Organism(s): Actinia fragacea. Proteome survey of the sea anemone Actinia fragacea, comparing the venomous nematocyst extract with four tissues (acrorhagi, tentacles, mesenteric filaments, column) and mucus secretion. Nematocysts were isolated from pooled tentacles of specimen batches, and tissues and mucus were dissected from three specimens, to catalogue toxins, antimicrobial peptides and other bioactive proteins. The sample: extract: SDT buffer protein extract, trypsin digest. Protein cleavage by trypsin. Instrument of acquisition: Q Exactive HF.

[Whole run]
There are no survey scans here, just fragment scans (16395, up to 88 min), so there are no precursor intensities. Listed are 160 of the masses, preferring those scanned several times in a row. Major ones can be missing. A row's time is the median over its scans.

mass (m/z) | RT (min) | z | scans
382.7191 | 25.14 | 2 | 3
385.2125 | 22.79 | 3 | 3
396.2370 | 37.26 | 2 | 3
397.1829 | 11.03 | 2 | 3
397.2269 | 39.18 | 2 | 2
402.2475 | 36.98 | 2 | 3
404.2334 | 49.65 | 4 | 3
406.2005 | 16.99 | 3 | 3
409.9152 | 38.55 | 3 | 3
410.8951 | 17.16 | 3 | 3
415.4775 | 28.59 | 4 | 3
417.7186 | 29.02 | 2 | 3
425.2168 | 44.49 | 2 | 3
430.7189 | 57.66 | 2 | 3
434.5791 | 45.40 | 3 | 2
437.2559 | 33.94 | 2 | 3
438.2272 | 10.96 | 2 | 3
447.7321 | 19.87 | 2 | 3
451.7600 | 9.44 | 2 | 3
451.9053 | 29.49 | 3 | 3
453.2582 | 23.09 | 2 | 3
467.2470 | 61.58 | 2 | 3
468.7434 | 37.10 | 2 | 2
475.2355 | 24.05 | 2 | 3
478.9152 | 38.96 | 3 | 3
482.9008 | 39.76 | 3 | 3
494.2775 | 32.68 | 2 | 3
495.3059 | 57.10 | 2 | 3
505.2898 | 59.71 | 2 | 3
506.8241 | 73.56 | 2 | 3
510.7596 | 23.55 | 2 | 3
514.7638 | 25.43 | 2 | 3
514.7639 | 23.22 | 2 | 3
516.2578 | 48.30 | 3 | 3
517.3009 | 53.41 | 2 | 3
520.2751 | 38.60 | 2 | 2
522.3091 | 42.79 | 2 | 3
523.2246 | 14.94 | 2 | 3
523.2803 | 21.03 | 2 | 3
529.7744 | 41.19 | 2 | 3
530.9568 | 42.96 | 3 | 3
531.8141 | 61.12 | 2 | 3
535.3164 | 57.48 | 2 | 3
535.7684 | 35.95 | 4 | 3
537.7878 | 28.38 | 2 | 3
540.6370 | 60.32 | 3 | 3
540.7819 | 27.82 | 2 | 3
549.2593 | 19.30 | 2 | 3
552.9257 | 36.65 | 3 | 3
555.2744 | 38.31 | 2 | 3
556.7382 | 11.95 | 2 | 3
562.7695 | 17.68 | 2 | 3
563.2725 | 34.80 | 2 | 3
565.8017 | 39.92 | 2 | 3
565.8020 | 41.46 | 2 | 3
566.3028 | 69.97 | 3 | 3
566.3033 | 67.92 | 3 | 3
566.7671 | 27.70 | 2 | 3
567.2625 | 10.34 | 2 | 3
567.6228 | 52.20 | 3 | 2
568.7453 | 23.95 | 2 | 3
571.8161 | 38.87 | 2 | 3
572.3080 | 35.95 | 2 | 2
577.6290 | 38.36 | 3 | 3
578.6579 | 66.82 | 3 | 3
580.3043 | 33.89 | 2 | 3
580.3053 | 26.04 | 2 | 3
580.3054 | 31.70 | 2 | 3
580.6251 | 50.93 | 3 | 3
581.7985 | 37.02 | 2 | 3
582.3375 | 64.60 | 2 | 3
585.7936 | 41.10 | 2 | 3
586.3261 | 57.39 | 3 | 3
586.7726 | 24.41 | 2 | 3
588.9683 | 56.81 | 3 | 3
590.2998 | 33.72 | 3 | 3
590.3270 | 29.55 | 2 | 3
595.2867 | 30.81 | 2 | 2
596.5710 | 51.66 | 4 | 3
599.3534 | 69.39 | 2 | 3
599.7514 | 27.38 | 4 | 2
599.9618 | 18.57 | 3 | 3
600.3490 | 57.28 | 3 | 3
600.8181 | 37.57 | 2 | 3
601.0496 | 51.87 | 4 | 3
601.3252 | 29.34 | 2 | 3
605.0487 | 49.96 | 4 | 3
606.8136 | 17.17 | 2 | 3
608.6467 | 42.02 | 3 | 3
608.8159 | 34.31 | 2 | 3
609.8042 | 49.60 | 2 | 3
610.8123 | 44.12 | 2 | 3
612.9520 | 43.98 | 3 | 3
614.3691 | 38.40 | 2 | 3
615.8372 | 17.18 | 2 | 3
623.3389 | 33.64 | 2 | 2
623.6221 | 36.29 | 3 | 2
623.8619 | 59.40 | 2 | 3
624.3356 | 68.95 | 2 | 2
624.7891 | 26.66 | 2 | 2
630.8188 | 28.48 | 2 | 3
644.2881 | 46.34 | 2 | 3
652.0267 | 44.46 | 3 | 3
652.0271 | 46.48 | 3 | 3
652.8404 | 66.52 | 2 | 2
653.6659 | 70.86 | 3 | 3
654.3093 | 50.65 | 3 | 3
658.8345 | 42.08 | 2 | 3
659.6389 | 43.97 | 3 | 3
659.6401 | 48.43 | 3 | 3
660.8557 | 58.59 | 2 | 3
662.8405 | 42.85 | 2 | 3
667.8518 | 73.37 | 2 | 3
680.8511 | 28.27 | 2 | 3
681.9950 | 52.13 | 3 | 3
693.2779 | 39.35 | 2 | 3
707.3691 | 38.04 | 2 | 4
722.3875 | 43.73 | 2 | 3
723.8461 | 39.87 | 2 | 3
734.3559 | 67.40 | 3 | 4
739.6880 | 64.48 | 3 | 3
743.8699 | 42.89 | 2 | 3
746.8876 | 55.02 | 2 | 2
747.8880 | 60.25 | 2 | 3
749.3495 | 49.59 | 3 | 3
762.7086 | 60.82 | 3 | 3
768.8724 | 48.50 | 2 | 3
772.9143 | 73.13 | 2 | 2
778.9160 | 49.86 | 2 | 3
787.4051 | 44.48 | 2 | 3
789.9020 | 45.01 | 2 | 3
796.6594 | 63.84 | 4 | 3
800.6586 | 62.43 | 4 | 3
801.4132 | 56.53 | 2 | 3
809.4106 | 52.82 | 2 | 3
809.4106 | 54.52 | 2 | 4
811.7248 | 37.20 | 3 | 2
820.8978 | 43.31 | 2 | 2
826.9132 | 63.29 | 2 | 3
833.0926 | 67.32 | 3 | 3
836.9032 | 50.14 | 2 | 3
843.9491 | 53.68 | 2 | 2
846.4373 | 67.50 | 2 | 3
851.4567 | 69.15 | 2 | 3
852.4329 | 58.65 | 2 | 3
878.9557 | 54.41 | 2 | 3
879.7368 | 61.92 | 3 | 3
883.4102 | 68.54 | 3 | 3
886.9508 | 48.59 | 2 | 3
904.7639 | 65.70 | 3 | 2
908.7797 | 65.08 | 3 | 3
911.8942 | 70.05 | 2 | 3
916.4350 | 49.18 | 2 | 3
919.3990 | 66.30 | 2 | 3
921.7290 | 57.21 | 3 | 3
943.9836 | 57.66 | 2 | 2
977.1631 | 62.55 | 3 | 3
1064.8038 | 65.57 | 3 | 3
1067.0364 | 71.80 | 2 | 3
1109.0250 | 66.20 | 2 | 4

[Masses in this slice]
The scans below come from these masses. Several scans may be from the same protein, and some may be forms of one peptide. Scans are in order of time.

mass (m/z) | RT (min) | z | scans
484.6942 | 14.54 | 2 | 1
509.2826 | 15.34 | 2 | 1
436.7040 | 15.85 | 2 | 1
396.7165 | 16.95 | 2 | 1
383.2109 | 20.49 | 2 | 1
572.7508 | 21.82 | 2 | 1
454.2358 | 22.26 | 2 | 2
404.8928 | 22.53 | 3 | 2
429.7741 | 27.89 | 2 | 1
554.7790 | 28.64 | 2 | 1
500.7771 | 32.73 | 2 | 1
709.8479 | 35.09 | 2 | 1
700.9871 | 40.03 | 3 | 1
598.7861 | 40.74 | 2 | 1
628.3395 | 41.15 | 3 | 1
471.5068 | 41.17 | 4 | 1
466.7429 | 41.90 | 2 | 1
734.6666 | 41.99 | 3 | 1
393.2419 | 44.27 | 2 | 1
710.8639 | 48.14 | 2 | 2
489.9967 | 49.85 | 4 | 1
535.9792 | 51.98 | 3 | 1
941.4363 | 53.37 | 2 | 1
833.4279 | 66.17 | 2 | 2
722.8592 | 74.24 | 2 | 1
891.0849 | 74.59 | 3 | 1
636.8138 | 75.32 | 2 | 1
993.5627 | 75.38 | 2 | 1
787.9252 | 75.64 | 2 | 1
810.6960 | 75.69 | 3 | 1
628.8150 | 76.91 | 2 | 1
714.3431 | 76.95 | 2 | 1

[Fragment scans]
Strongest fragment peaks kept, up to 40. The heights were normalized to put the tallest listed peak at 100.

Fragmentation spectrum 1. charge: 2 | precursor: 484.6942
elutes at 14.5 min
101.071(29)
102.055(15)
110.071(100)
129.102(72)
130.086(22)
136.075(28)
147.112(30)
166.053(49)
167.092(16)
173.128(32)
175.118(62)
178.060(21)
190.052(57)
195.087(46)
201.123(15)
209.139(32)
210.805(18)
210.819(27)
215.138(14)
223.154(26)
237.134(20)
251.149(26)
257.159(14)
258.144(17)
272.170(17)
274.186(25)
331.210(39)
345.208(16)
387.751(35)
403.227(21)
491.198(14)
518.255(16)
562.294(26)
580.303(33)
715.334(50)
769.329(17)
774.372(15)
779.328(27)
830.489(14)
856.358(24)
Peak annotations: 175.118 -> y1 | 190.052 -> b1 | 715.334 -> y6-CH4SO | 779.328 -> y6 | 274.186 -> y2 | 403.227 -> y3 | 518.255 -> y4 | 102.055 -> imm. E | 257.159 -> y2-NH3
Match: (+42.01)-M(+15.99)NM(+15.99)DEVR
Match probability: 0.99
Not ruled out: -

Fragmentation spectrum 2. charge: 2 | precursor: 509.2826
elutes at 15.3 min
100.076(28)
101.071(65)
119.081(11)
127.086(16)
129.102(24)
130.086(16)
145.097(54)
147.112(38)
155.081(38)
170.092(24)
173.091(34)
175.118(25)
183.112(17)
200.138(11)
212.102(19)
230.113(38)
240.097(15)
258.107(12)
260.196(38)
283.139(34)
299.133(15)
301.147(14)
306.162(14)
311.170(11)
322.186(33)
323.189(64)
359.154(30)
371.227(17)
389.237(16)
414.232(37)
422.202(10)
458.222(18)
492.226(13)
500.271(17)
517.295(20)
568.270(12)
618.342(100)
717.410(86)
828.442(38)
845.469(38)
Peak annotations: 618.342 -> y5 | 717.410 -> y6 | 101.071 -> imm. Q | 145.097 -> a2 | 260.196 -> y2 | 230.113 -> internal TQ | 845.469 -> y7 | 147.112 -> y1 | 155.081 -> b2-H2O | 828.442 -> y7-NH3 | 414.232 -> y7-H2O++ | 173.091 -> b2 | 283.139 -> b3-H2O | 359.154 -> internal TQE | 129.102 -> y1-H2O | 517.295 -> y4 | 212.102 -> internal TQ-H2O | 458.222 -> internal VTQE | 371.227 -> y3-H2O | 500.271 -> precursor-H2O++ | 130.086 -> y1-NH3 | 389.237 -> y3 | 240.097 -> internal QE-H2O | 301.147 -> b3 | 258.107 -> internal QE
Match: ATQVTQEIK
Match probability: 0.99
Not ruled out: -

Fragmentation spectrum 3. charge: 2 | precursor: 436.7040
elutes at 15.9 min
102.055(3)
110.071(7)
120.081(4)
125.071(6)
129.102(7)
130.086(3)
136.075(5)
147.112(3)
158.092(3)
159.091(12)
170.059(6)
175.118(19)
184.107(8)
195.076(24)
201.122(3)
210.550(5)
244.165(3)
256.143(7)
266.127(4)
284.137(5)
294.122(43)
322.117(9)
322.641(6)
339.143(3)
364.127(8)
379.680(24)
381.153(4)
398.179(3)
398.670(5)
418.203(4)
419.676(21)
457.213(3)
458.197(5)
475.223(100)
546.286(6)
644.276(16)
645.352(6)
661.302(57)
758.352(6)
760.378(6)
Peak annotations: 475.223 -> y4 | 661.302 -> y5 | 379.680 -> y6++ | 195.076 -> b2-NH3 | 175.118 -> y1 | 644.276 -> y5-NH3 | 159.091 -> imm. W | 184.107 -> a2 | 256.143 -> internal PW-CO | 322.641 -> y5-NH3++ | 758.352 -> y6 | 284.137 -> internal PW | 458.197 -> y4-NH3 | 418.203 -> y3 | 381.153 -> b3-NH3 | 158.092 -> y1-NH3 | 102.055 -> imm. E | 398.179 -> b3 | 457.213 -> y4-H2O
Match: NPWGNER
Match probability: 0.99
Not ruled out: -

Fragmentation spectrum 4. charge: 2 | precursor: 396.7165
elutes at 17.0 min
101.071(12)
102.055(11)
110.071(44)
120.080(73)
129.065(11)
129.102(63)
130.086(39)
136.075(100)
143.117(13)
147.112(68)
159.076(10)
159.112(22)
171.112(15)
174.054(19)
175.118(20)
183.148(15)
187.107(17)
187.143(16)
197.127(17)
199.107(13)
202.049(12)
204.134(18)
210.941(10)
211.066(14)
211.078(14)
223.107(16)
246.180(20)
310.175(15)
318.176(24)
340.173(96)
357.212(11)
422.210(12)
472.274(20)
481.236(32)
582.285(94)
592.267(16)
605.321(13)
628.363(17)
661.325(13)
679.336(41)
Peak annotations: 136.075 -> imm. Y | 340.173 -> y6++ | 582.285 -> y5 | 147.112 -> y1 | 129.102 -> y1-H2O | 679.336 -> y6 | 130.086 -> y1-NH3 | 481.236 -> y4 | 318.176 -> y3 | 204.134 -> y2 | 187.107 -> y2-NH3 | 171.112 -> internal PT-CO | 183.148 -> a2 | 199.107 -> internal PT | 661.325 -> y6-H2O
Match: LPTYNGK
Match probability: 0.99
Not ruled out: -

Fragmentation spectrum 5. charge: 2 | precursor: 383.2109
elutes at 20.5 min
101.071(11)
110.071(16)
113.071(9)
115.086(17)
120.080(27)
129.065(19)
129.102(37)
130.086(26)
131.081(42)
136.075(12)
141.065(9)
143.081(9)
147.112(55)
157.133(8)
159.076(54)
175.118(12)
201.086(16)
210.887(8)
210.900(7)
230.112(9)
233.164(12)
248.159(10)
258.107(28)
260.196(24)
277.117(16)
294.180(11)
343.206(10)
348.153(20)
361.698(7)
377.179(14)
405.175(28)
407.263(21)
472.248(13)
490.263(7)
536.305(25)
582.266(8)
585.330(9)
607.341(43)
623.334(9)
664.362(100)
Peak annotations: 147.112 -> y1 | 129.102 -> y1-H2O | 405.175 -> b4 | 258.107 -> b3 | 120.080 -> imm. F | 130.086 -> y1-NH3 | 115.086 -> a2 | 377.179 -> a4 | 248.159 -> y2 | 230.112 -> a3 | 623.334 -> y5 | 143.081 -> b2
Match: AADFITK
Match probability: 0.95
Not ruled out: -

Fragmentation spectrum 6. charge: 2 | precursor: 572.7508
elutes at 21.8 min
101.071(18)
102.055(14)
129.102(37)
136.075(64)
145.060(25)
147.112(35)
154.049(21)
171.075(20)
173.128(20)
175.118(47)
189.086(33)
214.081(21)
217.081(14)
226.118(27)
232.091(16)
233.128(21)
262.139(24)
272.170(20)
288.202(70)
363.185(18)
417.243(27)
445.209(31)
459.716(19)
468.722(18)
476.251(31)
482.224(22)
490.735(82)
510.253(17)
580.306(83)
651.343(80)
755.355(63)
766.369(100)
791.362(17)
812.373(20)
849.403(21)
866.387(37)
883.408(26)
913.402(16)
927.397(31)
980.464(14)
Peak annotations: 766.369 -> y6 | 580.306 -> y4 | 651.343 -> y5 | 288.202 -> y2 | 136.075 -> imm. Y | 175.118 -> y1 | 417.243 -> y3 | 145.060 -> b2 | 849.403 -> y7-CH4SO | 214.081 -> b3-H2O | 232.091 -> b3 | 913.402 -> y7 | 102.055 -> imm. E
Match: SGSM(+15.99)DAYELR
Match probability: 0.99
Not ruled out: -

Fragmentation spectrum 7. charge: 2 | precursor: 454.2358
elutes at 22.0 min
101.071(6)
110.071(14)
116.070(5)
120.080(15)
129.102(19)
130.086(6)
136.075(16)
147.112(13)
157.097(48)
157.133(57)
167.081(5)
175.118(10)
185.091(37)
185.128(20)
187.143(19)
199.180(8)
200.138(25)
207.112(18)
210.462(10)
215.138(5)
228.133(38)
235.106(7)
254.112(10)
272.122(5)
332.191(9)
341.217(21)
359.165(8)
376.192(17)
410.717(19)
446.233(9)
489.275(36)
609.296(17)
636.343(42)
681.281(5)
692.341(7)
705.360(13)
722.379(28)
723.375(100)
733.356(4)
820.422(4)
Peak annotations: 723.375 -> y6 | 157.097 -> a2 | 636.343 -> y5 | 228.133 -> internal IN | 185.091 -> b2 | 489.275 -> y4 | 200.138 -> internal IN-CO | 410.717 -> y7++ | 207.112 -> internal SF-CO | 376.192 -> y3 | 120.080 -> imm. F | 705.360 -> y6-H2O | 175.118 -> y1 | 254.112 -> b3-H2O | 359.165 -> y3-NH3 | 235.106 -> internal SF | 272.122 -> b3 | 167.081 -> b2-H2O | 820.422 -> y7
Match: SPSFINSR
Match probability: 0.99
Not ruled out: -
Further peaks fit a co-eluting peptide: ALLYNGQK (2+, m/z 453.76): 147.112 -> y1 | 185.128 -> b2 | 332.191 -> y3 | 446.233 -> y4 | 609.296 -> y5 | 722.379 -> y6

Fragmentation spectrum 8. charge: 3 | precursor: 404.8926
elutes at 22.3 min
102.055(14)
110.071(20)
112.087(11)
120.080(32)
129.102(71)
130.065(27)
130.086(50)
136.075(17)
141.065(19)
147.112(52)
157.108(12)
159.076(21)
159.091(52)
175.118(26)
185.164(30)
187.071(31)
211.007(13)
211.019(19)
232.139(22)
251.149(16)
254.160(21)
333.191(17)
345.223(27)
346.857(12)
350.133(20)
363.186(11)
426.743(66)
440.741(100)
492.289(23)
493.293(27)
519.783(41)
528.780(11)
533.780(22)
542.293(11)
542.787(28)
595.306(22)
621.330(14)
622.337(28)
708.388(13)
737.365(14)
Peak annotations: 440.741 -> b7++ | 129.102 -> y1-H2O | 147.112 -> y1 | 159.091 -> imm. W | 130.086 -> y1-NH3 | 120.080 -> imm. F | 533.780 -> b8++ | 254.160 -> b2 | 333.191 -> y2 | 102.055 -> imm. E | 528.780 -> y8++ | 112.087 -> imm. R-NH3
Match: RPPRPFEWK
Match probability: 0.99
Not ruled out: -

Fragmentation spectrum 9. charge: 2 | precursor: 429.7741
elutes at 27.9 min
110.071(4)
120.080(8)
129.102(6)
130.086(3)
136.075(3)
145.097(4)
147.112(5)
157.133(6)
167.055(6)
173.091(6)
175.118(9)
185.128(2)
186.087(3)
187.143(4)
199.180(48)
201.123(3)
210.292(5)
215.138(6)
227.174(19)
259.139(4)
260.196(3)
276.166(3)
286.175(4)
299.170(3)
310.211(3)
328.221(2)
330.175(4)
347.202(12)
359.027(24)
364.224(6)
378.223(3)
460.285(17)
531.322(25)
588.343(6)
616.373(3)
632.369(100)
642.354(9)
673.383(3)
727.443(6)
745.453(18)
Peak annotations: 632.369 -> y6 | 199.180 -> a2 | 531.322 -> y5 | 227.174 -> b2 | 745.453 -> y7 | 460.285 -> y4 | 347.202 -> y3 | 175.118 -> y1 | 727.443 -> y7-H2O | 215.138 -> internal LT | 157.133 -> internal AI-CO | 364.224 -> y7-H2O++ | 173.091 -> internal TA | 259.139 -> y2-NH3 | 145.097 -> internal TA-CO | 330.175 -> y3-NH3 | 286.175 -> internal LTA | 187.143 -> internal LT-CO | 310.211 -> b3-H2O | 276.166 -> y2 | 328.221 -> b3 | 185.128 -> internal AI
Match: ILTAIATR
Match probability: 0.99
Not ruled out: -

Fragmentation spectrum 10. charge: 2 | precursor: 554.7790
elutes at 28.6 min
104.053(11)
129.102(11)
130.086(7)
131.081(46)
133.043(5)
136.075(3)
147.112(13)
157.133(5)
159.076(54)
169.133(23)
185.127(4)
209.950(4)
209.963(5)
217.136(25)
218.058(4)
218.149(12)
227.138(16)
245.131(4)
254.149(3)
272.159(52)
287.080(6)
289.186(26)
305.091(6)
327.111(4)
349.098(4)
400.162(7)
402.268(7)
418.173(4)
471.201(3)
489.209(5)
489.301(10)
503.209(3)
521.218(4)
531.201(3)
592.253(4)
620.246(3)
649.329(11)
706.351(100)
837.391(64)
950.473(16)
Peak annotations: 706.351 -> y7 | 837.391 -> y8 | 159.076 -> b2 | 272.159 -> b3 | 131.081 -> a2 | 289.186 -> y3 | 217.136 -> internal LM-CO | 950.473 -> y9 | 147.112 -> y1 | 218.149 -> y2 | 129.102 -> y1-H2O | 649.329 -> y6 | 104.053 -> imm. M | 489.301 -> y5 | 130.086 -> y1-NH3 | 402.268 -> y4 | 305.091 -> internal GC(+57.02)S | 287.080 -> internal GC(+57.02)S-H2O | 157.133 -> internal AL-CO | 133.043 -> imm. C(cam) | 349.098 -> internal MGC(+57.02) | 245.131 -> internal LM | 592.253 -> a6 | 185.127 -> internal AL | 418.173 -> internal GC(+57.02)SI | 218.058 -> internal GC(+57.02) | 254.149 -> b3-H2O | 620.246 -> b6
Match: SALMGC(+57.02)SIAAK
Match probability: 0.99
Not ruled out: -

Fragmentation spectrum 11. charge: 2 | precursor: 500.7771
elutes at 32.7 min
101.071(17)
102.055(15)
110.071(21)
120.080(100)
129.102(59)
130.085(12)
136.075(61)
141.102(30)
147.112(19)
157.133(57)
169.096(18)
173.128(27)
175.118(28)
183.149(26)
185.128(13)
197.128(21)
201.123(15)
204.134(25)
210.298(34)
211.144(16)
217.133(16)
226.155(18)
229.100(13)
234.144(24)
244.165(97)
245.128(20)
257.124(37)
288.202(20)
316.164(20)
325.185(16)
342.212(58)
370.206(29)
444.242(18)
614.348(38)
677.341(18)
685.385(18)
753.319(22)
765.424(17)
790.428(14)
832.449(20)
Peak annotations: 120.080 -> imm. F | 129.102 -> y1-H2O | 614.348 -> y6 | 141.102 -> a2 | 204.134 -> y2 | 832.449 -> y8 | 316.164 -> b3 | 147.112 -> y1 | 685.385 -> y7 | 169.096 -> b2 | 130.085 -> y1-NH3
Match: APFAPVVDGK
Match probability: 0.99
Not ruled out: -

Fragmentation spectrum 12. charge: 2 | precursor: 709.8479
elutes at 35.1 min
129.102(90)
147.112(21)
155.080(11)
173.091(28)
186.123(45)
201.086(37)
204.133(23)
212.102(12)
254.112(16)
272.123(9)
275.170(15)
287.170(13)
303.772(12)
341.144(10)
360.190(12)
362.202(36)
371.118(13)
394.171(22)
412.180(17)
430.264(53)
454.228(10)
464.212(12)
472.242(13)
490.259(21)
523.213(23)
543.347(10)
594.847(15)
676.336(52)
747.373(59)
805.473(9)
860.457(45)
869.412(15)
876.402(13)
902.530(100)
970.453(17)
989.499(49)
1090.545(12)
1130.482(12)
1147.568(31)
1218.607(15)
Peak annotations: 129.102 -> y1-H2O | 747.373 -> y7 | 676.336 -> y6 | 989.499 -> y9 | 186.123 -> y2-H2O | 860.457 -> y8 | 201.086 -> b2 | 362.202 -> y4 | 1147.568 -> y11 | 173.091 -> a2 | 204.133 -> y2 | 147.112 -> y1 | 490.259 -> y5 | 412.180 -> b5-H2O | 254.112 -> b3-H2O | 1218.607 -> y12 | 275.170 -> y3 | 1090.545 -> y10 | 272.123 -> b3
Match: EAAGTELAWQSAGK
Match probability: 0.99
Not ruled out: -

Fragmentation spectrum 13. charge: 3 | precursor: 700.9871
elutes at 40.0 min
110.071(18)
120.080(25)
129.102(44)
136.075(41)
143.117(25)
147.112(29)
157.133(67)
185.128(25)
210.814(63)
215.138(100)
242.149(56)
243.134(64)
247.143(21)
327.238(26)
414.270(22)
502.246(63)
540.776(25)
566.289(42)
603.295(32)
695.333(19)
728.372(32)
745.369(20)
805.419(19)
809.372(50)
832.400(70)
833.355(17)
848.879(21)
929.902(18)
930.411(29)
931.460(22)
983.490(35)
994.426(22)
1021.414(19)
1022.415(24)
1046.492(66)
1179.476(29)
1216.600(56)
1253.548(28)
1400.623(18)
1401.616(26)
Peak annotations: 215.138 -> a2 | 243.134 -> b2 | 809.372 -> y7 | 129.102 -> y1-H2O | 566.289 -> y5 | 136.075 -> imm. Y | 147.112 -> y1 | 930.411 -> y17++ isotope | 1179.476 -> b11 | 1253.548 -> y12 | 1401.616 -> y13 isotope | 120.080 -> imm. F | 994.426 -> y18++ | 695.333 -> y6 | 1400.623 -> y13 | 110.071 -> imm. H | 929.902 -> y17++
Match: LEYTGHFGGGC(+57.02)INEGQSFK
Match probability: 0.99
Not ruled out: -

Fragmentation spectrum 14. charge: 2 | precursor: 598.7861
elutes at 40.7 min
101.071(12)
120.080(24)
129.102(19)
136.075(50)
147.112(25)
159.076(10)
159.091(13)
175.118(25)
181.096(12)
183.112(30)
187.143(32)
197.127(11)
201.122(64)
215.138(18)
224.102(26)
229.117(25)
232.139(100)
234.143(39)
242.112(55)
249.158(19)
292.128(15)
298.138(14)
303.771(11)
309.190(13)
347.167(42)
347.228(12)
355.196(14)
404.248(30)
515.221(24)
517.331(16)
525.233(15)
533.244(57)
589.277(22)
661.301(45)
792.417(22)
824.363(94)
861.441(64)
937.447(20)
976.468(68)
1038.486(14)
Peak annotations: 232.139 -> y2 | 824.363 -> y6 | 533.244 -> y4 | 242.112 -> b3-H2O | 136.075 -> imm. Y | 661.301 -> y5 | 347.167 -> y3 | 187.143 -> internal TL-CO | 175.118 -> y1 | 937.447 -> y7 | 215.138 -> internal TL | 292.128 -> internal YQ | 355.196 -> b4-H2O | 1038.486 -> y8 | 159.091 -> imm. W | 101.071 -> imm. Q | 197.127 -> internal TL-H2O | 159.076 -> b2
Match: GTTLYQWN(+0.98)GR
Match probability: 0.99
Not ruled out: -

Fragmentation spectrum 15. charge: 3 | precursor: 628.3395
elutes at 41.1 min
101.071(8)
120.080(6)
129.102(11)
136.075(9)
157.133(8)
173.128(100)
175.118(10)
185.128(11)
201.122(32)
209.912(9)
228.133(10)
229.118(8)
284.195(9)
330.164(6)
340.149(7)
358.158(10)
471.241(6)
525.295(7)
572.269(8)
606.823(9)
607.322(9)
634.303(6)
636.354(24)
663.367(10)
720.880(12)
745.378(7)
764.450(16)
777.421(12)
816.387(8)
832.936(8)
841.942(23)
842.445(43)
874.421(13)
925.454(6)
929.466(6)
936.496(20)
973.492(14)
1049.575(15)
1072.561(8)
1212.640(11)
Peak annotations: 173.128 -> a2 | 842.445 -> y14++ isotope | 201.122 -> b2 | 636.354 -> y5 | 841.942 -> y14++ | 936.496 -> y8 | 764.450 -> y6 | 1049.575 -> y9 | 777.421 -> y13++ | 720.880 -> y12++ | 1212.640 -> y10 | 663.367 -> y11++ | 358.158 -> internal ELD | 175.118 -> y1 | 228.133 -> internal VQ | 607.322 -> y10++ isotope | 606.823 -> y10++ | 136.075 -> imm. Y | 101.071 -> imm. Q | 832.936 -> y14-H2O++ | 229.118 -> internal VE | 340.149 -> internal ELD-H2O | 525.295 -> y9++ | 471.241 -> internal ELDI | 330.164 -> b3
Match: TVELDIYLGDKPVQHR
Match probability: 0.99
Not ruled out: -
Further peaks fit a co-eluting peptide: AIVVEQLEAER (2+, m/z 628.85): 185.128 -> b2 | 284.195 -> b3 | 745.378 -> y6 | 874.421 -> y7 | 973.492 -> y8 | 1072.561 -> y9

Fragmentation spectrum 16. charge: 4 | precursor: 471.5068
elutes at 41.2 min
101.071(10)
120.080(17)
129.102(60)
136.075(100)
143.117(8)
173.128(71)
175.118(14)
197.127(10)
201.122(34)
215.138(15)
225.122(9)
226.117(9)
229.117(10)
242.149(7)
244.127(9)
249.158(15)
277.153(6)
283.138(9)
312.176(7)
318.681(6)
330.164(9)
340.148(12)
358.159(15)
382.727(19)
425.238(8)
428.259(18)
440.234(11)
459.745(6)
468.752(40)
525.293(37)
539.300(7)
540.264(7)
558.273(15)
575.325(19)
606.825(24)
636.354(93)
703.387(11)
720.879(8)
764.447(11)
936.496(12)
The same neutral mass as scan 15, in a different charge state and at about the same time. Recurring here: that scan's b3, y1, y5, y6, y8, y9++, y10++ and y12++.
Peak annotations: 136.075 -> imm. Y | 636.354 -> y5 | 173.128 -> a2 | 468.752 -> y8++ | 525.293 -> y9++ | 201.122 -> b2 | 606.825 -> y10++ | 382.727 -> y6++ | 358.159 -> internal ELD | 249.158 -> internal IY-CO | 558.273 -> b5 | 175.118 -> y1 | 936.496 -> y8 | 340.148 -> internal ELD-H2O | 764.447 -> y6 | 440.234 -> y3 | 197.127 -> internal PV | 101.071 -> imm. Q | 229.117 -> internal VE | 330.164 -> b3 | 244.127 -> internal DK | 425.238 -> b4-H2O | 720.879 -> y12++ | 539.300 -> y4 | 540.264 -> b5-H2O | 312.176 -> y2 | 277.153 -> internal IY | 459.745 -> y8-H2O++ | 318.681 -> y5++
Match: TVELDIYLGDKPVQHR
Match probability: 0.99
Not ruled out: -

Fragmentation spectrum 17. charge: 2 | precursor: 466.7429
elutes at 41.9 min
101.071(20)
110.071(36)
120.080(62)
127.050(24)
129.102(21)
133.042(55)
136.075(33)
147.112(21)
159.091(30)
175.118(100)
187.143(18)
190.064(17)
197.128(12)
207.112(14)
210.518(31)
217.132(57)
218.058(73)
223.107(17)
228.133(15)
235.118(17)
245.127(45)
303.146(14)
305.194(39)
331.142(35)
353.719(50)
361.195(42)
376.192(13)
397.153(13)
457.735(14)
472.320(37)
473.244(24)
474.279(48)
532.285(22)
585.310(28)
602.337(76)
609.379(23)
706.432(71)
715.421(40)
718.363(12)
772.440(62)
Peak annotations: 175.118 -> y1 | 602.337 -> y4 | 218.058 -> b2 | 772.440 -> y6 | 133.042 -> a1 | 474.279 -> y3 | 361.195 -> y2 | 715.421 -> y5 | 331.142 -> b3 | 159.091 -> imm. W | 585.310 -> y4-NH3 | 101.071 -> imm. Q | 190.064 -> a2 | 303.146 -> a3 | 457.735 -> precursor-H2O++
Match: C(+57.02)GLQIWR
Match probability: 0.99
Not ruled out: -

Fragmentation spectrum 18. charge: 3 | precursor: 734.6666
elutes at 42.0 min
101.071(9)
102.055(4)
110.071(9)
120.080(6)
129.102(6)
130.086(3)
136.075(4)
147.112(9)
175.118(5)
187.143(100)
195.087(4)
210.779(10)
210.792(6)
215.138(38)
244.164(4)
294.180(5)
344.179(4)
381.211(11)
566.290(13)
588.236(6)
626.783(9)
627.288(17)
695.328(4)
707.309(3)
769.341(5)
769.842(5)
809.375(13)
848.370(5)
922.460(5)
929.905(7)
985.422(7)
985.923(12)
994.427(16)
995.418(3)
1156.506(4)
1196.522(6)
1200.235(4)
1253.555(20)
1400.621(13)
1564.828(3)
Against scan 13, the neutral mass is about 101.04 Da heavier. Shared peaks include scan 13's y1, y5, y6, y7, y12, y13, y17++ and y18++. Shifted by that mass: that scan's b2 to 344.179 (b3 here).
Peak annotations: 187.143 -> a2 | 215.138 -> b2 | 1253.555 -> y12 | 994.427 -> y18++ | 566.290 -> y5 | 809.375 -> y7 | 1400.621 -> y13 | 985.923 -> y18-NH3++ | 381.211 -> y3 | 101.071 -> imm. Q | 147.112 -> y1 | 110.071 -> imm. H | 929.905 -> y17++ | 985.422 -> y18-H2O++ | 1196.522 -> y11 | 129.102 -> y1-H2O | 120.080 -> imm. F | 848.370 -> y16++ | 294.180 -> y2 | 769.842 -> y14++ isotope | 769.341 -> y14++ | 922.460 -> y8 | 136.075 -> imm. Y | 344.179 -> b3 | 195.087 -> internal GH | 695.328 -> y6 | 102.055 -> imm. E | 130.086 -> y1-NH3
Match: TLEYTGHFGGGC(+57.02)INEGQSFK
Match probability: 0.99
Not ruled out: -

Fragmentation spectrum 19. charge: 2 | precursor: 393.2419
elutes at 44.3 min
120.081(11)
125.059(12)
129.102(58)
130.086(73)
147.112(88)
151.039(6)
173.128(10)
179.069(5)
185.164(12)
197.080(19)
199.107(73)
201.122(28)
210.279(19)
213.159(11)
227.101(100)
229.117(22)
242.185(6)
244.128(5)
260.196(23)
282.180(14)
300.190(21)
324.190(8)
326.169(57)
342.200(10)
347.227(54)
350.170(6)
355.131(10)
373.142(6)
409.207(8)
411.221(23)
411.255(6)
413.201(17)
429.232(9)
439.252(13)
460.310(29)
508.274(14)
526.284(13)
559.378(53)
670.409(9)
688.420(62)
Peak annotations: 227.101 -> b2 | 147.112 -> y1 | 130.086 -> y1-NH3 | 199.107 -> a2 | 688.420 -> y6 | 129.102 -> y1-H2O | 326.169 -> b3 | 347.227 -> y3 | 559.378 -> y5 | 460.310 -> y4 | 201.122 -> internal IS | 260.196 -> y2 | 229.117 -> internal EV | 300.190 -> internal VIS | 282.180 -> internal VIS-H2O | 508.274 -> b5-H2O | 439.252 -> b4 | 526.284 -> b5 | 185.164 -> internal VI-CO | 213.159 -> internal VI | 173.128 -> internal IS-CO | 342.200 -> internal EVI | 429.232 -> internal EVIS | 670.409 -> y6-H2O | 324.190 -> internal EVI-H2O | 411.255 -> a4 | 242.185 -> y2-H2O
Match: PEVISLK
Match probability: 0.99
Not ruled out: -

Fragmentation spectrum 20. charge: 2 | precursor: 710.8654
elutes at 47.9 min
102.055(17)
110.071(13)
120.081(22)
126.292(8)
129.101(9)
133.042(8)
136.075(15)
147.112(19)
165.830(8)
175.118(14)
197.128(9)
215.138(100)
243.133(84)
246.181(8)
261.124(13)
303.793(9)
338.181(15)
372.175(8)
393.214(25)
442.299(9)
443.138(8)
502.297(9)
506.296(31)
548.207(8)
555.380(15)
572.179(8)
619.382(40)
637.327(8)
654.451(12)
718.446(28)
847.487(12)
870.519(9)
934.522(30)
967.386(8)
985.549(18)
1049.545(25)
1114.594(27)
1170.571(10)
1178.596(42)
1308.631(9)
Peak annotations: 215.138 -> a2 | 243.133 -> b2 | 1178.596 -> y10 | 619.382 -> y5 | 506.296 -> y4 | 934.522 -> y8 | 718.446 -> y6 | 1114.594 -> y10-CH4SO | 393.214 -> y3 | 1049.545 -> y9 | 147.112 -> y1 | 985.549 -> y9-CH4SO | 102.055 -> imm. E | 555.380 -> y5-CH4SO | 261.124 -> internal LM(+15.99) | 847.487 -> y7 | 654.451 -> y6-CH4SO | 442.299 -> y4-CH4SO | 870.519 -> y8-CH4SO | 129.101 -> y1-H2O | 246.181 -> y2 | 372.175 -> b3
Match: LEEDSEVLLM(+15.99)VK
Match probability: 0.99
Not ruled out: -

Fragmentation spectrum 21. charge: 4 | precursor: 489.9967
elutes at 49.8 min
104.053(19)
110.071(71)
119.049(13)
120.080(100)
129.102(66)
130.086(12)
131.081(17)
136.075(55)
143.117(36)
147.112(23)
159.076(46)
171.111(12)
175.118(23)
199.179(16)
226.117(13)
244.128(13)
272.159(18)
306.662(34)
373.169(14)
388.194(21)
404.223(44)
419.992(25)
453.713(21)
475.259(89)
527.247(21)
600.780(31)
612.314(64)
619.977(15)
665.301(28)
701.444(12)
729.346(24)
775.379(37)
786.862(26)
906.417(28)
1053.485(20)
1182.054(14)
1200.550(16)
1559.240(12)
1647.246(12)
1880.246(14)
Peak annotations: 120.080 -> imm. F | 475.259 -> y5 | 110.071 -> imm. H | 612.314 -> y6 | 136.075 -> imm. Y | 159.076 -> b2 | 404.223 -> y4 | 775.379 -> y7 | 143.117 -> internal GL-CO | 306.662 -> y6++ | 600.780 -> y10++ | 906.417 -> y8 | 665.301 -> y11++ | 786.862 -> y13++ | 729.346 -> y12++ | 175.118 -> y1 | 388.194 -> y7++ | 453.713 -> y8++ | 527.247 -> y9++ | 1053.485 -> y9 | 104.053 -> imm. M | 272.159 -> b3 | 131.081 -> a2 | 1200.550 -> y10 | 373.169 -> internal DKE | 244.128 -> internal DK | 171.111 -> internal GL
Match: TGLLDKEFFMYHASAAR
Match probability: 0.99
Not ruled out: -

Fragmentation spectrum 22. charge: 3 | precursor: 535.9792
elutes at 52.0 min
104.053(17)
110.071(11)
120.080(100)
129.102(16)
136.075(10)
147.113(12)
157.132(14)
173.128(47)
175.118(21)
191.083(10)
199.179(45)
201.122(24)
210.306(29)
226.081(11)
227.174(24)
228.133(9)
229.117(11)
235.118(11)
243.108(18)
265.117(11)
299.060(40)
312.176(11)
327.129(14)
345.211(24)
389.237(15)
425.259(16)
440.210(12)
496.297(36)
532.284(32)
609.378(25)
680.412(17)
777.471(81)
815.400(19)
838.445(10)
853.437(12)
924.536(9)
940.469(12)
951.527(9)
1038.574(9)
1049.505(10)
Peak annotations: 120.080 -> imm. F | 777.471 -> y7 | 199.179 -> a2 | 496.297 -> y4 | 609.378 -> y5 | 227.174 -> b2 | 175.118 -> y1 | 243.108 -> internal NQ | 680.412 -> y6 | 425.259 -> y3 | 389.237 -> y7++ | 312.176 -> y2 | 110.071 -> imm. H | 924.536 -> y8 | 1038.574 -> y9
Match: LLVNQNFPAIAIHR
Match probability: 0.99
Not ruled out: -

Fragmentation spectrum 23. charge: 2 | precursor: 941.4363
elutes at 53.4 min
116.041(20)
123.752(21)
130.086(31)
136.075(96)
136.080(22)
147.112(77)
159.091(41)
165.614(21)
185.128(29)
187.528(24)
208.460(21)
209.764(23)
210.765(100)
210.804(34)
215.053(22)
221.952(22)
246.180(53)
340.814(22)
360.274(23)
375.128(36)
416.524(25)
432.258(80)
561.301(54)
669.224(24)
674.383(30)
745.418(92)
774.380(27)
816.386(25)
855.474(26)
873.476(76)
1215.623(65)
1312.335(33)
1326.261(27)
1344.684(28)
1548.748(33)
Peak annotations: 136.075 -> imm. Y | 745.418 -> y6 | 432.258 -> y3 | 147.112 -> y1 | 873.476 -> y7 | 1215.623 -> y10 | 561.301 -> y4 | 246.180 -> y2 | 159.091 -> imm. W | 375.128 -> b4-NH3 | 130.086 -> y1-NH3 | 674.383 -> y5 | 185.128 -> internal AL | 774.380 -> y13++ | 855.474 -> y7-H2O
Match: GNYGM(+15.99)QDQVQALEWVK
Match probability: 0.90
Not ruled out: -

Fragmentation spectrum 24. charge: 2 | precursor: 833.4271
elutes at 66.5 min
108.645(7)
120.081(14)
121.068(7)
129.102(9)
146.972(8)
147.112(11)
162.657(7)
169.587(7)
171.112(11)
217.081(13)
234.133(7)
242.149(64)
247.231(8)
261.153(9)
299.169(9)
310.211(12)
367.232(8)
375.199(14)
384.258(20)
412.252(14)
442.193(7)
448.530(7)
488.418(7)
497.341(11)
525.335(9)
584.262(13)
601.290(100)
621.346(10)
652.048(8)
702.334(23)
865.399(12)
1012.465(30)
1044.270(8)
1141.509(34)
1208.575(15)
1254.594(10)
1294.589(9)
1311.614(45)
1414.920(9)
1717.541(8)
Peak annotations: 601.290 -> y5 | 242.149 -> b3 | 1311.614 -> y11 | 1141.509 -> y9 | 1012.465 -> y8 | 702.334 -> y6 | 384.258 -> a5 | 120.081 -> imm. F | 412.252 -> b5 | 375.199 -> y3 | 584.262 -> y5-NH3 | 865.399 -> y7 | 497.341 -> a6 | 171.112 -> internal GL | 147.112 -> y1 | 1254.594 -> y10 | 129.102 -> y1-H2O | 1294.589 -> y11-NH3 | 525.335 -> b6 | 261.153 -> y2 | 442.193 -> internal TPEN
Match: AGLLGLEFYTPENNK
Match probability: 0.99
Not ruled out: -

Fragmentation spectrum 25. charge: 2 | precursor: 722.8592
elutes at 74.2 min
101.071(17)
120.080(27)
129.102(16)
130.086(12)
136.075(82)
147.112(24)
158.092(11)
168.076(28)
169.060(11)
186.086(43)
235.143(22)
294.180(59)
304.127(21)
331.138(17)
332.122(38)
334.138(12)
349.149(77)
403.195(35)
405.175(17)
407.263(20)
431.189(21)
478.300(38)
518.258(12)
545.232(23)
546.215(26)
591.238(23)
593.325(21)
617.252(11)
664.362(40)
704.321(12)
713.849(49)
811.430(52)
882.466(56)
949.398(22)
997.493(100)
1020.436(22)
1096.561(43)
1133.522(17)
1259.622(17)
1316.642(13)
Peak annotations: 997.493 -> y9 | 136.075 -> imm. Y | 349.149 -> b3 | 294.180 -> y2 | 882.466 -> y8 | 811.430 -> y7 | 713.849 -> precursor-H2O++ | 1096.561 -> y10 | 186.086 -> b2 | 664.362 -> y6 | 478.300 -> y4 | 332.122 -> b3-NH3 | 168.076 -> b2-H2O | 120.080 -> imm. F | 546.215 -> b5-NH3 | 147.112 -> y1 | 545.232 -> b5-H2O | 1020.436 -> b10-H2O | 949.398 -> b9-H2O | 593.325 -> y5 | 431.189 -> b4-NH3 | 407.263 -> y3 | 1259.622 -> y11 | 331.138 -> b3-H2O | 101.071 -> a1 | 1133.522 -> b11-H2O | 405.175 -> internal DAFA | 129.102 -> y1-H2O | 1316.642 -> y12 | 334.138 -> internal DAF | 130.086 -> y1-NH3 | 169.060 -> b2-NH3 | 617.252 -> b6-NH3 | 158.092 -> a2
Match: QGYVDAFADALFK
Match probability: 0.99
Not ruled out: -

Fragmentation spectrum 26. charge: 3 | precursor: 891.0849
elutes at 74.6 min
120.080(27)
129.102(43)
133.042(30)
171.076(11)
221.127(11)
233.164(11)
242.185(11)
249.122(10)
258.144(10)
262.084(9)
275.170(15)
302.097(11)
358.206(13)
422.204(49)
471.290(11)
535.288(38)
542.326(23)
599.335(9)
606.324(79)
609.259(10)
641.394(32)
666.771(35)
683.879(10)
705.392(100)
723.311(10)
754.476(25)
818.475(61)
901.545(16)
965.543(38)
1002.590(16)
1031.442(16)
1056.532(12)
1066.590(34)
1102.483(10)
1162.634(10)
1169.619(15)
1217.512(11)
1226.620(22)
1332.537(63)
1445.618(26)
Peak annotations: 705.392 -> y6 | 606.324 -> y5 | 1332.537 -> b12 | 818.475 -> y7 | 422.204 -> y3 | 129.102 -> y1-H2O | 965.543 -> y8 | 535.288 -> y4 | 666.771 -> b12++ | 1066.590 -> y9 | 641.394 -> y6-CH4SO | 133.042 -> imm. C(cam) | 120.080 -> imm. F | 1445.618 -> b13 | 754.476 -> y7-CH4SO | 542.326 -> y5-CH4SO | 1226.620 -> y10 | 901.545 -> y8-CH4SO | 1002.590 -> y9-CH4SO | 1031.442 -> b9 | 275.170 -> y2 | 358.206 -> y3-CH4SO | 221.127 -> internal TF-CO | 242.185 -> b2 | 471.290 -> y4-CH4SO | 1217.512 -> b11 | 302.097 -> internal DDA | 258.144 -> y2-NH3 | 249.122 -> internal TF | 609.259 -> b11++ | 723.311 -> b13++ | 1102.483 -> b10 | 599.335 -> b5 | 262.084 -> internal C(+57.02)T
Match: IKLEDSDDDADDLC(+57.02)TFIVALM(+15.99)QK
Match probability: 0.99
Not ruled out: -

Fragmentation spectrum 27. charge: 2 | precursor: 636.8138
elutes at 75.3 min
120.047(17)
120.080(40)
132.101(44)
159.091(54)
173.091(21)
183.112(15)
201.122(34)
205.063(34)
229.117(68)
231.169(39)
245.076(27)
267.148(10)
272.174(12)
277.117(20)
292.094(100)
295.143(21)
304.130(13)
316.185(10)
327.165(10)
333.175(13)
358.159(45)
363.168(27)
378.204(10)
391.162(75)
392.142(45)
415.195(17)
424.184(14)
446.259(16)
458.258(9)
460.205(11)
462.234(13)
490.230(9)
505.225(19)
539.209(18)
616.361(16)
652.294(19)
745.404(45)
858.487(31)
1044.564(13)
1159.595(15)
Peak annotations: 292.094 -> internal SGM(+15.99) | 391.162 -> internal VSGM(+15.99) | 229.117 -> b2 | 392.142 -> internal DEF | 358.159 -> b3 | 132.101 -> y1 | 120.080 -> imm. F | 231.169 -> y2 | 201.122 -> a2 | 505.225 -> b4 | 652.294 -> b5 | 539.209 -> internal DEFF | 424.184 -> internal EFF | 304.130 -> internal GM(+15.99)V | 378.204 -> y3 | 458.258 -> y5-CH4SO
Match: LDEFFVSGM(+15.99)VI
Match probability: 0.99
Not ruled out: -

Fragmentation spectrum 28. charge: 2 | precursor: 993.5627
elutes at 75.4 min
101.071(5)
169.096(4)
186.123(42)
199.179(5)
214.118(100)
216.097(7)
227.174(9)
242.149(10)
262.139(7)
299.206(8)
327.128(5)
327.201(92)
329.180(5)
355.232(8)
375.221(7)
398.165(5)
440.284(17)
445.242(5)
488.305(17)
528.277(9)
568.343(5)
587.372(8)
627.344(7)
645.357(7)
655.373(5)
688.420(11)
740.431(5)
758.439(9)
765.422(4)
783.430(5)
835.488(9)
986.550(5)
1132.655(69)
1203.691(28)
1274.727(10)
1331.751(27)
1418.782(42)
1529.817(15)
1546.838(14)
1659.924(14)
Peak annotations: 214.118 -> b2 | 327.201 -> b3 | 1132.655 -> y10 | 1418.782 -> y14 | 186.123 -> a2 | 1203.691 -> y11 | 1331.751 -> y13 | 440.284 -> b4 | 488.305 -> y4 | 1529.817 -> y15-NH3 | 1659.924 -> y16 | 1546.838 -> y15 | 688.420 -> y6 | 242.149 -> internal LQ | 1274.727 -> y12 | 227.174 -> internal IL | 299.206 -> a3 | 355.232 -> internal ILQ | 587.372 -> y5 | 262.139 -> y2 | 375.221 -> y3 | 645.357 -> internal PALYTV | 216.097 -> internal QS | 655.373 -> b6 | 199.179 -> internal IL-CO | 329.180 -> internal LQS | 445.242 -> internal PALY | 101.071 -> imm. Q | 783.430 -> b8 | 568.343 -> b5 | 765.422 -> b8-H2O | 169.096 -> internal AP
Match: NVILQSGAAPALYTVLLDK
Match probability: 0.99
Not ruled out: -

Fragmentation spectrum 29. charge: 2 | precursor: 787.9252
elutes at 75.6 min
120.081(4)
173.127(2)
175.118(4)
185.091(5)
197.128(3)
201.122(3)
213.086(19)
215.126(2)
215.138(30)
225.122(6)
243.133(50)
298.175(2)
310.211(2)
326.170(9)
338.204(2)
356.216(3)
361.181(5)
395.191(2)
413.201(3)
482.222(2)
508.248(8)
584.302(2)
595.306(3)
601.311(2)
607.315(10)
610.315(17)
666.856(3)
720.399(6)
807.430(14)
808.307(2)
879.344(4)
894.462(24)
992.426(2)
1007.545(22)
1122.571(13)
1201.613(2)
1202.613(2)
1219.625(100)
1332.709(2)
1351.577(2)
Peak annotations: 1219.625 -> y11 | 243.133 -> b2 | 215.138 -> a2 | 894.462 -> y8 | 1007.545 -> y9 | 213.086 -> internal PD | 610.315 -> y11++ | 807.430 -> y7 | 1122.571 -> y10 | 607.315 -> y5 | 326.170 -> internal IPD | 508.248 -> y4 | 720.399 -> y6 | 225.122 -> b2-H2O | 185.091 -> internal PD-CO | 361.181 -> y3 | 120.081 -> imm. F | 175.118 -> y1 | 413.201 -> internal PDLS | 356.216 -> b3 | 666.856 -> y12++ | 201.122 -> internal LS | 1332.709 -> y12 | 173.127 -> internal LS-CO | 601.311 -> y11-H2O++ | 1202.613 -> y11-H2O isotope | 338.204 -> b3-H2O | 1201.613 -> y11-H2O
Match: ELIPDLSSIVFGER
Match probability: 0.99
Not ruled out: -

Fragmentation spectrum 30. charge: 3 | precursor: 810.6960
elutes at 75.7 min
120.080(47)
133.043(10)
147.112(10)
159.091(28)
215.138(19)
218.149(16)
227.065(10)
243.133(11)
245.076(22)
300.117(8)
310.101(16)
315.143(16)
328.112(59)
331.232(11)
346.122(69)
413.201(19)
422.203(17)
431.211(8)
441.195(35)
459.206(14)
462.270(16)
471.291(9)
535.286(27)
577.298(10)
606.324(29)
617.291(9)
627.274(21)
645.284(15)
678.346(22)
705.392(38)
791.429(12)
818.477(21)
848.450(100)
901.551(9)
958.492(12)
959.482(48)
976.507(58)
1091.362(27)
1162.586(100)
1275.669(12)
Compared with scan 26, the neutral mass is about 241.17 Da lighter. Recurring here: scan 26's y3, y4, y5, y6 and y7. Shifted by that mass: that scan's b12 to 1091.362 (b10 here).
Peak annotations: 120.080 -> imm. F | 705.392 -> y6 | 606.324 -> y5 | 535.286 -> y4 | 1091.362 -> b10 | 818.477 -> y7 | 215.138 -> a2 | 422.203 -> y3 | 243.133 -> b2 | 133.043 -> imm. C(cam) | 147.112 -> y1 | 901.551 -> y8-CH4SO | 471.291 -> y4-CH4SO
Match: LEDSDDDADDLC(+57.02)TFIVALM(+15.99)QK
Match probability: 0.90
Not ruled out: -

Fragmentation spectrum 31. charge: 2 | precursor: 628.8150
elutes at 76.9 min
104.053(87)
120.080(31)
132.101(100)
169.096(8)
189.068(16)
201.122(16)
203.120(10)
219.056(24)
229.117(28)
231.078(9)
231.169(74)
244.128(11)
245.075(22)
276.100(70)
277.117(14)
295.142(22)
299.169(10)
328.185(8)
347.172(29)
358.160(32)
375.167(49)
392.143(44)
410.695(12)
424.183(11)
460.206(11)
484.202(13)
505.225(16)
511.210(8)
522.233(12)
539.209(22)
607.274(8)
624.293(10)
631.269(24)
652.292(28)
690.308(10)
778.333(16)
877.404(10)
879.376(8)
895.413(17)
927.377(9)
Against scan 27, the neutral mass is about 16.00 Da lighter. The peaks in common include scan 27's b2, b3, b4, b5, y1 and y2.
Peak annotations: 132.101 -> y1 | 104.053 -> imm. M | 231.169 -> y2 | 276.100 -> internal SGM | 375.167 -> internal VSGM | 392.143 -> internal DEF | 358.160 -> b3 | 120.080 -> imm. F | 229.117 -> b2 | 652.292 -> b5 | 245.075 -> internal DE | 539.209 -> internal DEFF | 295.142 -> internal FF | 895.413 -> b8 | 189.068 -> internal GM | 505.225 -> b4 | 201.122 -> a2 | 277.117 -> internal EF | 244.128 -> internal VSG | 424.183 -> internal EFF | 877.404 -> b8-H2O
Match: LDEFFVSGMVI
Match probability: 0.99
Not ruled out: -

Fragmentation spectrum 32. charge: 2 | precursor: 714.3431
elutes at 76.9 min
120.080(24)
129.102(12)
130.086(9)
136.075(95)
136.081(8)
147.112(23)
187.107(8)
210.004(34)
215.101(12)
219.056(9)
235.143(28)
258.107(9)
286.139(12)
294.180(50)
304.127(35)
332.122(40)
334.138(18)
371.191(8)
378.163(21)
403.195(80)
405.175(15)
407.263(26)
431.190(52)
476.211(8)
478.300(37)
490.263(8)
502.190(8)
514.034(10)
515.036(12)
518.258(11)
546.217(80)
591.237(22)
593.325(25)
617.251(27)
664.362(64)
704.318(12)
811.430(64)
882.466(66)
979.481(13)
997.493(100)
Compared with scan 25, this peptide measures about 17.03 Da lighter. Recurring here: scan 25's y2, y3, y4, y5, y6, y7, y8 and y9. Moved by the same mass: scan 25's b3 to 332.122.
Peak annotations: 997.493 -> y9 | 136.075 -> imm. Y | 403.195 -> a4 | 546.217 -> b5 | 882.466 -> y8 | 811.430 -> y7 | 664.362 -> y6 | 431.190 -> b4 | 294.180 -> y2 | 332.122 -> b3 | 478.300 -> y4 | 304.127 -> a3 | 617.251 -> b6 | 407.263 -> y3 | 593.325 -> y5 | 120.080 -> imm. F | 147.112 -> y1 | 378.163 -> internal YVD | 334.138 -> internal DAF | 405.175 -> internal DAFA | 979.481 -> y9-H2O | 129.102 -> y1-H2O | 215.101 -> internal VD | 286.139 -> internal VDA | 258.107 -> internal ADA | 130.086 -> y1-NH3 | 187.107 -> internal VD-CO | 371.191 -> internal ADAL
Match: (-17.03)-QGYVDAFADALFK
Match probability: 0.99
Not ruled out: -

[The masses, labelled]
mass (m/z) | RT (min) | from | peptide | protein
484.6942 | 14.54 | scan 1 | (+42.01)-M(+15.99)NM(+15.99)DEVR | Calpain-B-like isoform X1 (A0A6P8HTG6)
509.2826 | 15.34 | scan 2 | ATQVTQEIK | Gelsolin-like protein 1 (A0A6P8IA26)
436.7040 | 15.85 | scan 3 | NPWGNER | Calpain-B-like isoform X1 (A0A6P8HTG6)
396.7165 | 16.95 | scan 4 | LPTYNGK | Calpain-B-like isoform X1 (A0A6P8HTG6)
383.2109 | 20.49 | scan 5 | AADFITK | Dehydrogenase/reductase SDR family member 6 (A0A6P8HG57)
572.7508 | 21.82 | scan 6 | SGSM(+15.99)DAYELR | Calpain-B-like isoform X1 (A0A6P8HTG6)
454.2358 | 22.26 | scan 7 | SPSFINSR | Calpain-B-like isoform X1 (A0A6P8HTG6)
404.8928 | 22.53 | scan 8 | RPPRPFEWK | Calpain-B-like isoform X1 (A0A6P8HTG6)
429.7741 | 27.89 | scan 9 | ILTAIATR | Calpain-B-like isoform X1 (A0A6P8HTG6)
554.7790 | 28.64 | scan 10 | SALMGC(+57.02)SIAAK | Calpain-B-like isoform X1 (A0A6P8HTG6)
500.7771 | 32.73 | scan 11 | APFAPVVDGK | Uncharacterized protein LOC116305864 (A0A6P8J0K9)
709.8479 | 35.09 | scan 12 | EAAGTELAWQSAGK | Gelsolin-like protein 1 (A0A6P8IA26)
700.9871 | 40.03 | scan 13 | LEYTGHFGGGC(+57.02)INEGQSFK | protein-ribulosamine 3-kinase (A0A6P8H884)
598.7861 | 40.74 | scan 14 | GTTLYQWN(+0.98)GR | Gelsolin-like protein 1 (A0A6P8IA26)
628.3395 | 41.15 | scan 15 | TVELDIYLGDKPVQHR | Gelsolin-like protein 1 (A0A6P8IA26)
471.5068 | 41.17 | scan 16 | TVELDIYLGDKPVQHR | Gelsolin-like protein 1 (A0A6P8IA26)
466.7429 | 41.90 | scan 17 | C(+57.02)GLQIWR | Gelsolin-like protein 1 (A0A6P8IA26)
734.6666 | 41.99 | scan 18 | TLEYTGHFGGGC(+57.02)INEGQSFK | protein-ribulosamine 3-kinase (A0A6P8H884)
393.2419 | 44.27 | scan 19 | PEVISLK | Protein CutA homolog (A0A6P8I2X6)
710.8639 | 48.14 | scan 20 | LEEDSEVLLM(+15.99)VK | Protein CutA homolog (A0A6P8I2X6)
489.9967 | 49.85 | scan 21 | TGLLDKEFFMYHASAAR | Calpain-B-like isoform X1 (A0A6P8HTG6)
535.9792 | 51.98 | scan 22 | LLVNQNFPAIAIHR | RNA helicase (A0A6P8IRB1)
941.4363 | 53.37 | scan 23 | GNYGM(+15.99)QDQVQALEWVK | Uncharacterized protein LOC116305864 (A0A6P8J0K9)
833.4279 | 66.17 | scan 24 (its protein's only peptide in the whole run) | AGLLGLEFYTPENNK | Dipeptidyl peptidase 3 (A0A6P8IXL7) (rests on one peptide)
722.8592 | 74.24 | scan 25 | QGYVDAFADALFK | Uncharacterized protein LOC116305864 (A0A6P8J0K9)
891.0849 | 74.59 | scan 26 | IKLEDSDDDADDLC(+57.02)TFIVALM(+15.99)QK | Calpain-B-like isoform X1 (A0A6P8HTG6)
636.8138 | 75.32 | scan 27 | LDEFFVSGM(+15.99)VI | Calpain-B-like isoform X1 (A0A6P8HTG6)
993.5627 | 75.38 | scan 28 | NVILQSGAAPALYTVLLDK | Uncharacterized protein LOC116305864 (A0A6P8J0K9)
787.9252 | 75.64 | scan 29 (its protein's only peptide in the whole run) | ELIPDLSSIVFGER | COMM domain-containing protein 5 (A0A6P8J2S8) (rests on one peptide)
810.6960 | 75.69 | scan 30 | LEDSDDDADDLC(+57.02)TFIVALM(+15.99)QK | Calpain-B-like isoform X1 (A0A6P8HTG6)
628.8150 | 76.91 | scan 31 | LDEFFVSGMVI | Calpain-B-like isoform X1 (A0A6P8HTG6)
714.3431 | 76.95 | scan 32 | (-17.03)-QGYVDAFADALFK | Uncharacterized protein LOC116305864 (A0A6P8J0K9)

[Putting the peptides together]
- Scans 1, 3, 4, 6, 7, 8, 9, 10, 21, 26, 27, 30 and 31: 12 peptides of Calpain-B-like isoform X1 (LOC116292719, A0A6P8HTG6, Actinia tenebrosa). These scans cover residues 1-7, 34-42, 127-133, 204-214, 258-264, 363-385, 413-437, 591-600, 614-621 and 661-671 of its 671 residues.
- Scans 2, 12, 14, 15, 16 and 17: 5 peptides of Gelsolin-like protein 1 (LOC116300248, A0A6P8IA26, Actinia tenebrosa). These scans cover residues 32-45, 47-53, 114-129, 203-212 and 222-230 of its 366 residues.
- Scans 11, 23, 25, 28 and 32: 4 peptides of Uncharacterized protein LOC116305864 (LOC116305864, A0A6P8J0K9, Actinia tenebrosa). These scans cover residues 105-120, 160-178, 225-234 and 322-334 of its 1116 residues.
- Scans 13 and 18: 2 peptides of protein-ribulosamine 3-kinase (LOC116288769, A0A6P8H884, Actinia tenebrosa). These scans cover residues 22-41 of its 308 residues.
- Scans 19 and 20: 2 peptides of Protein CutA homolog (LOC116297729, A0A6P8I2X6, Actinia tenebrosa). These scans cover residues 78-89 and 111-117 of its 139 residues.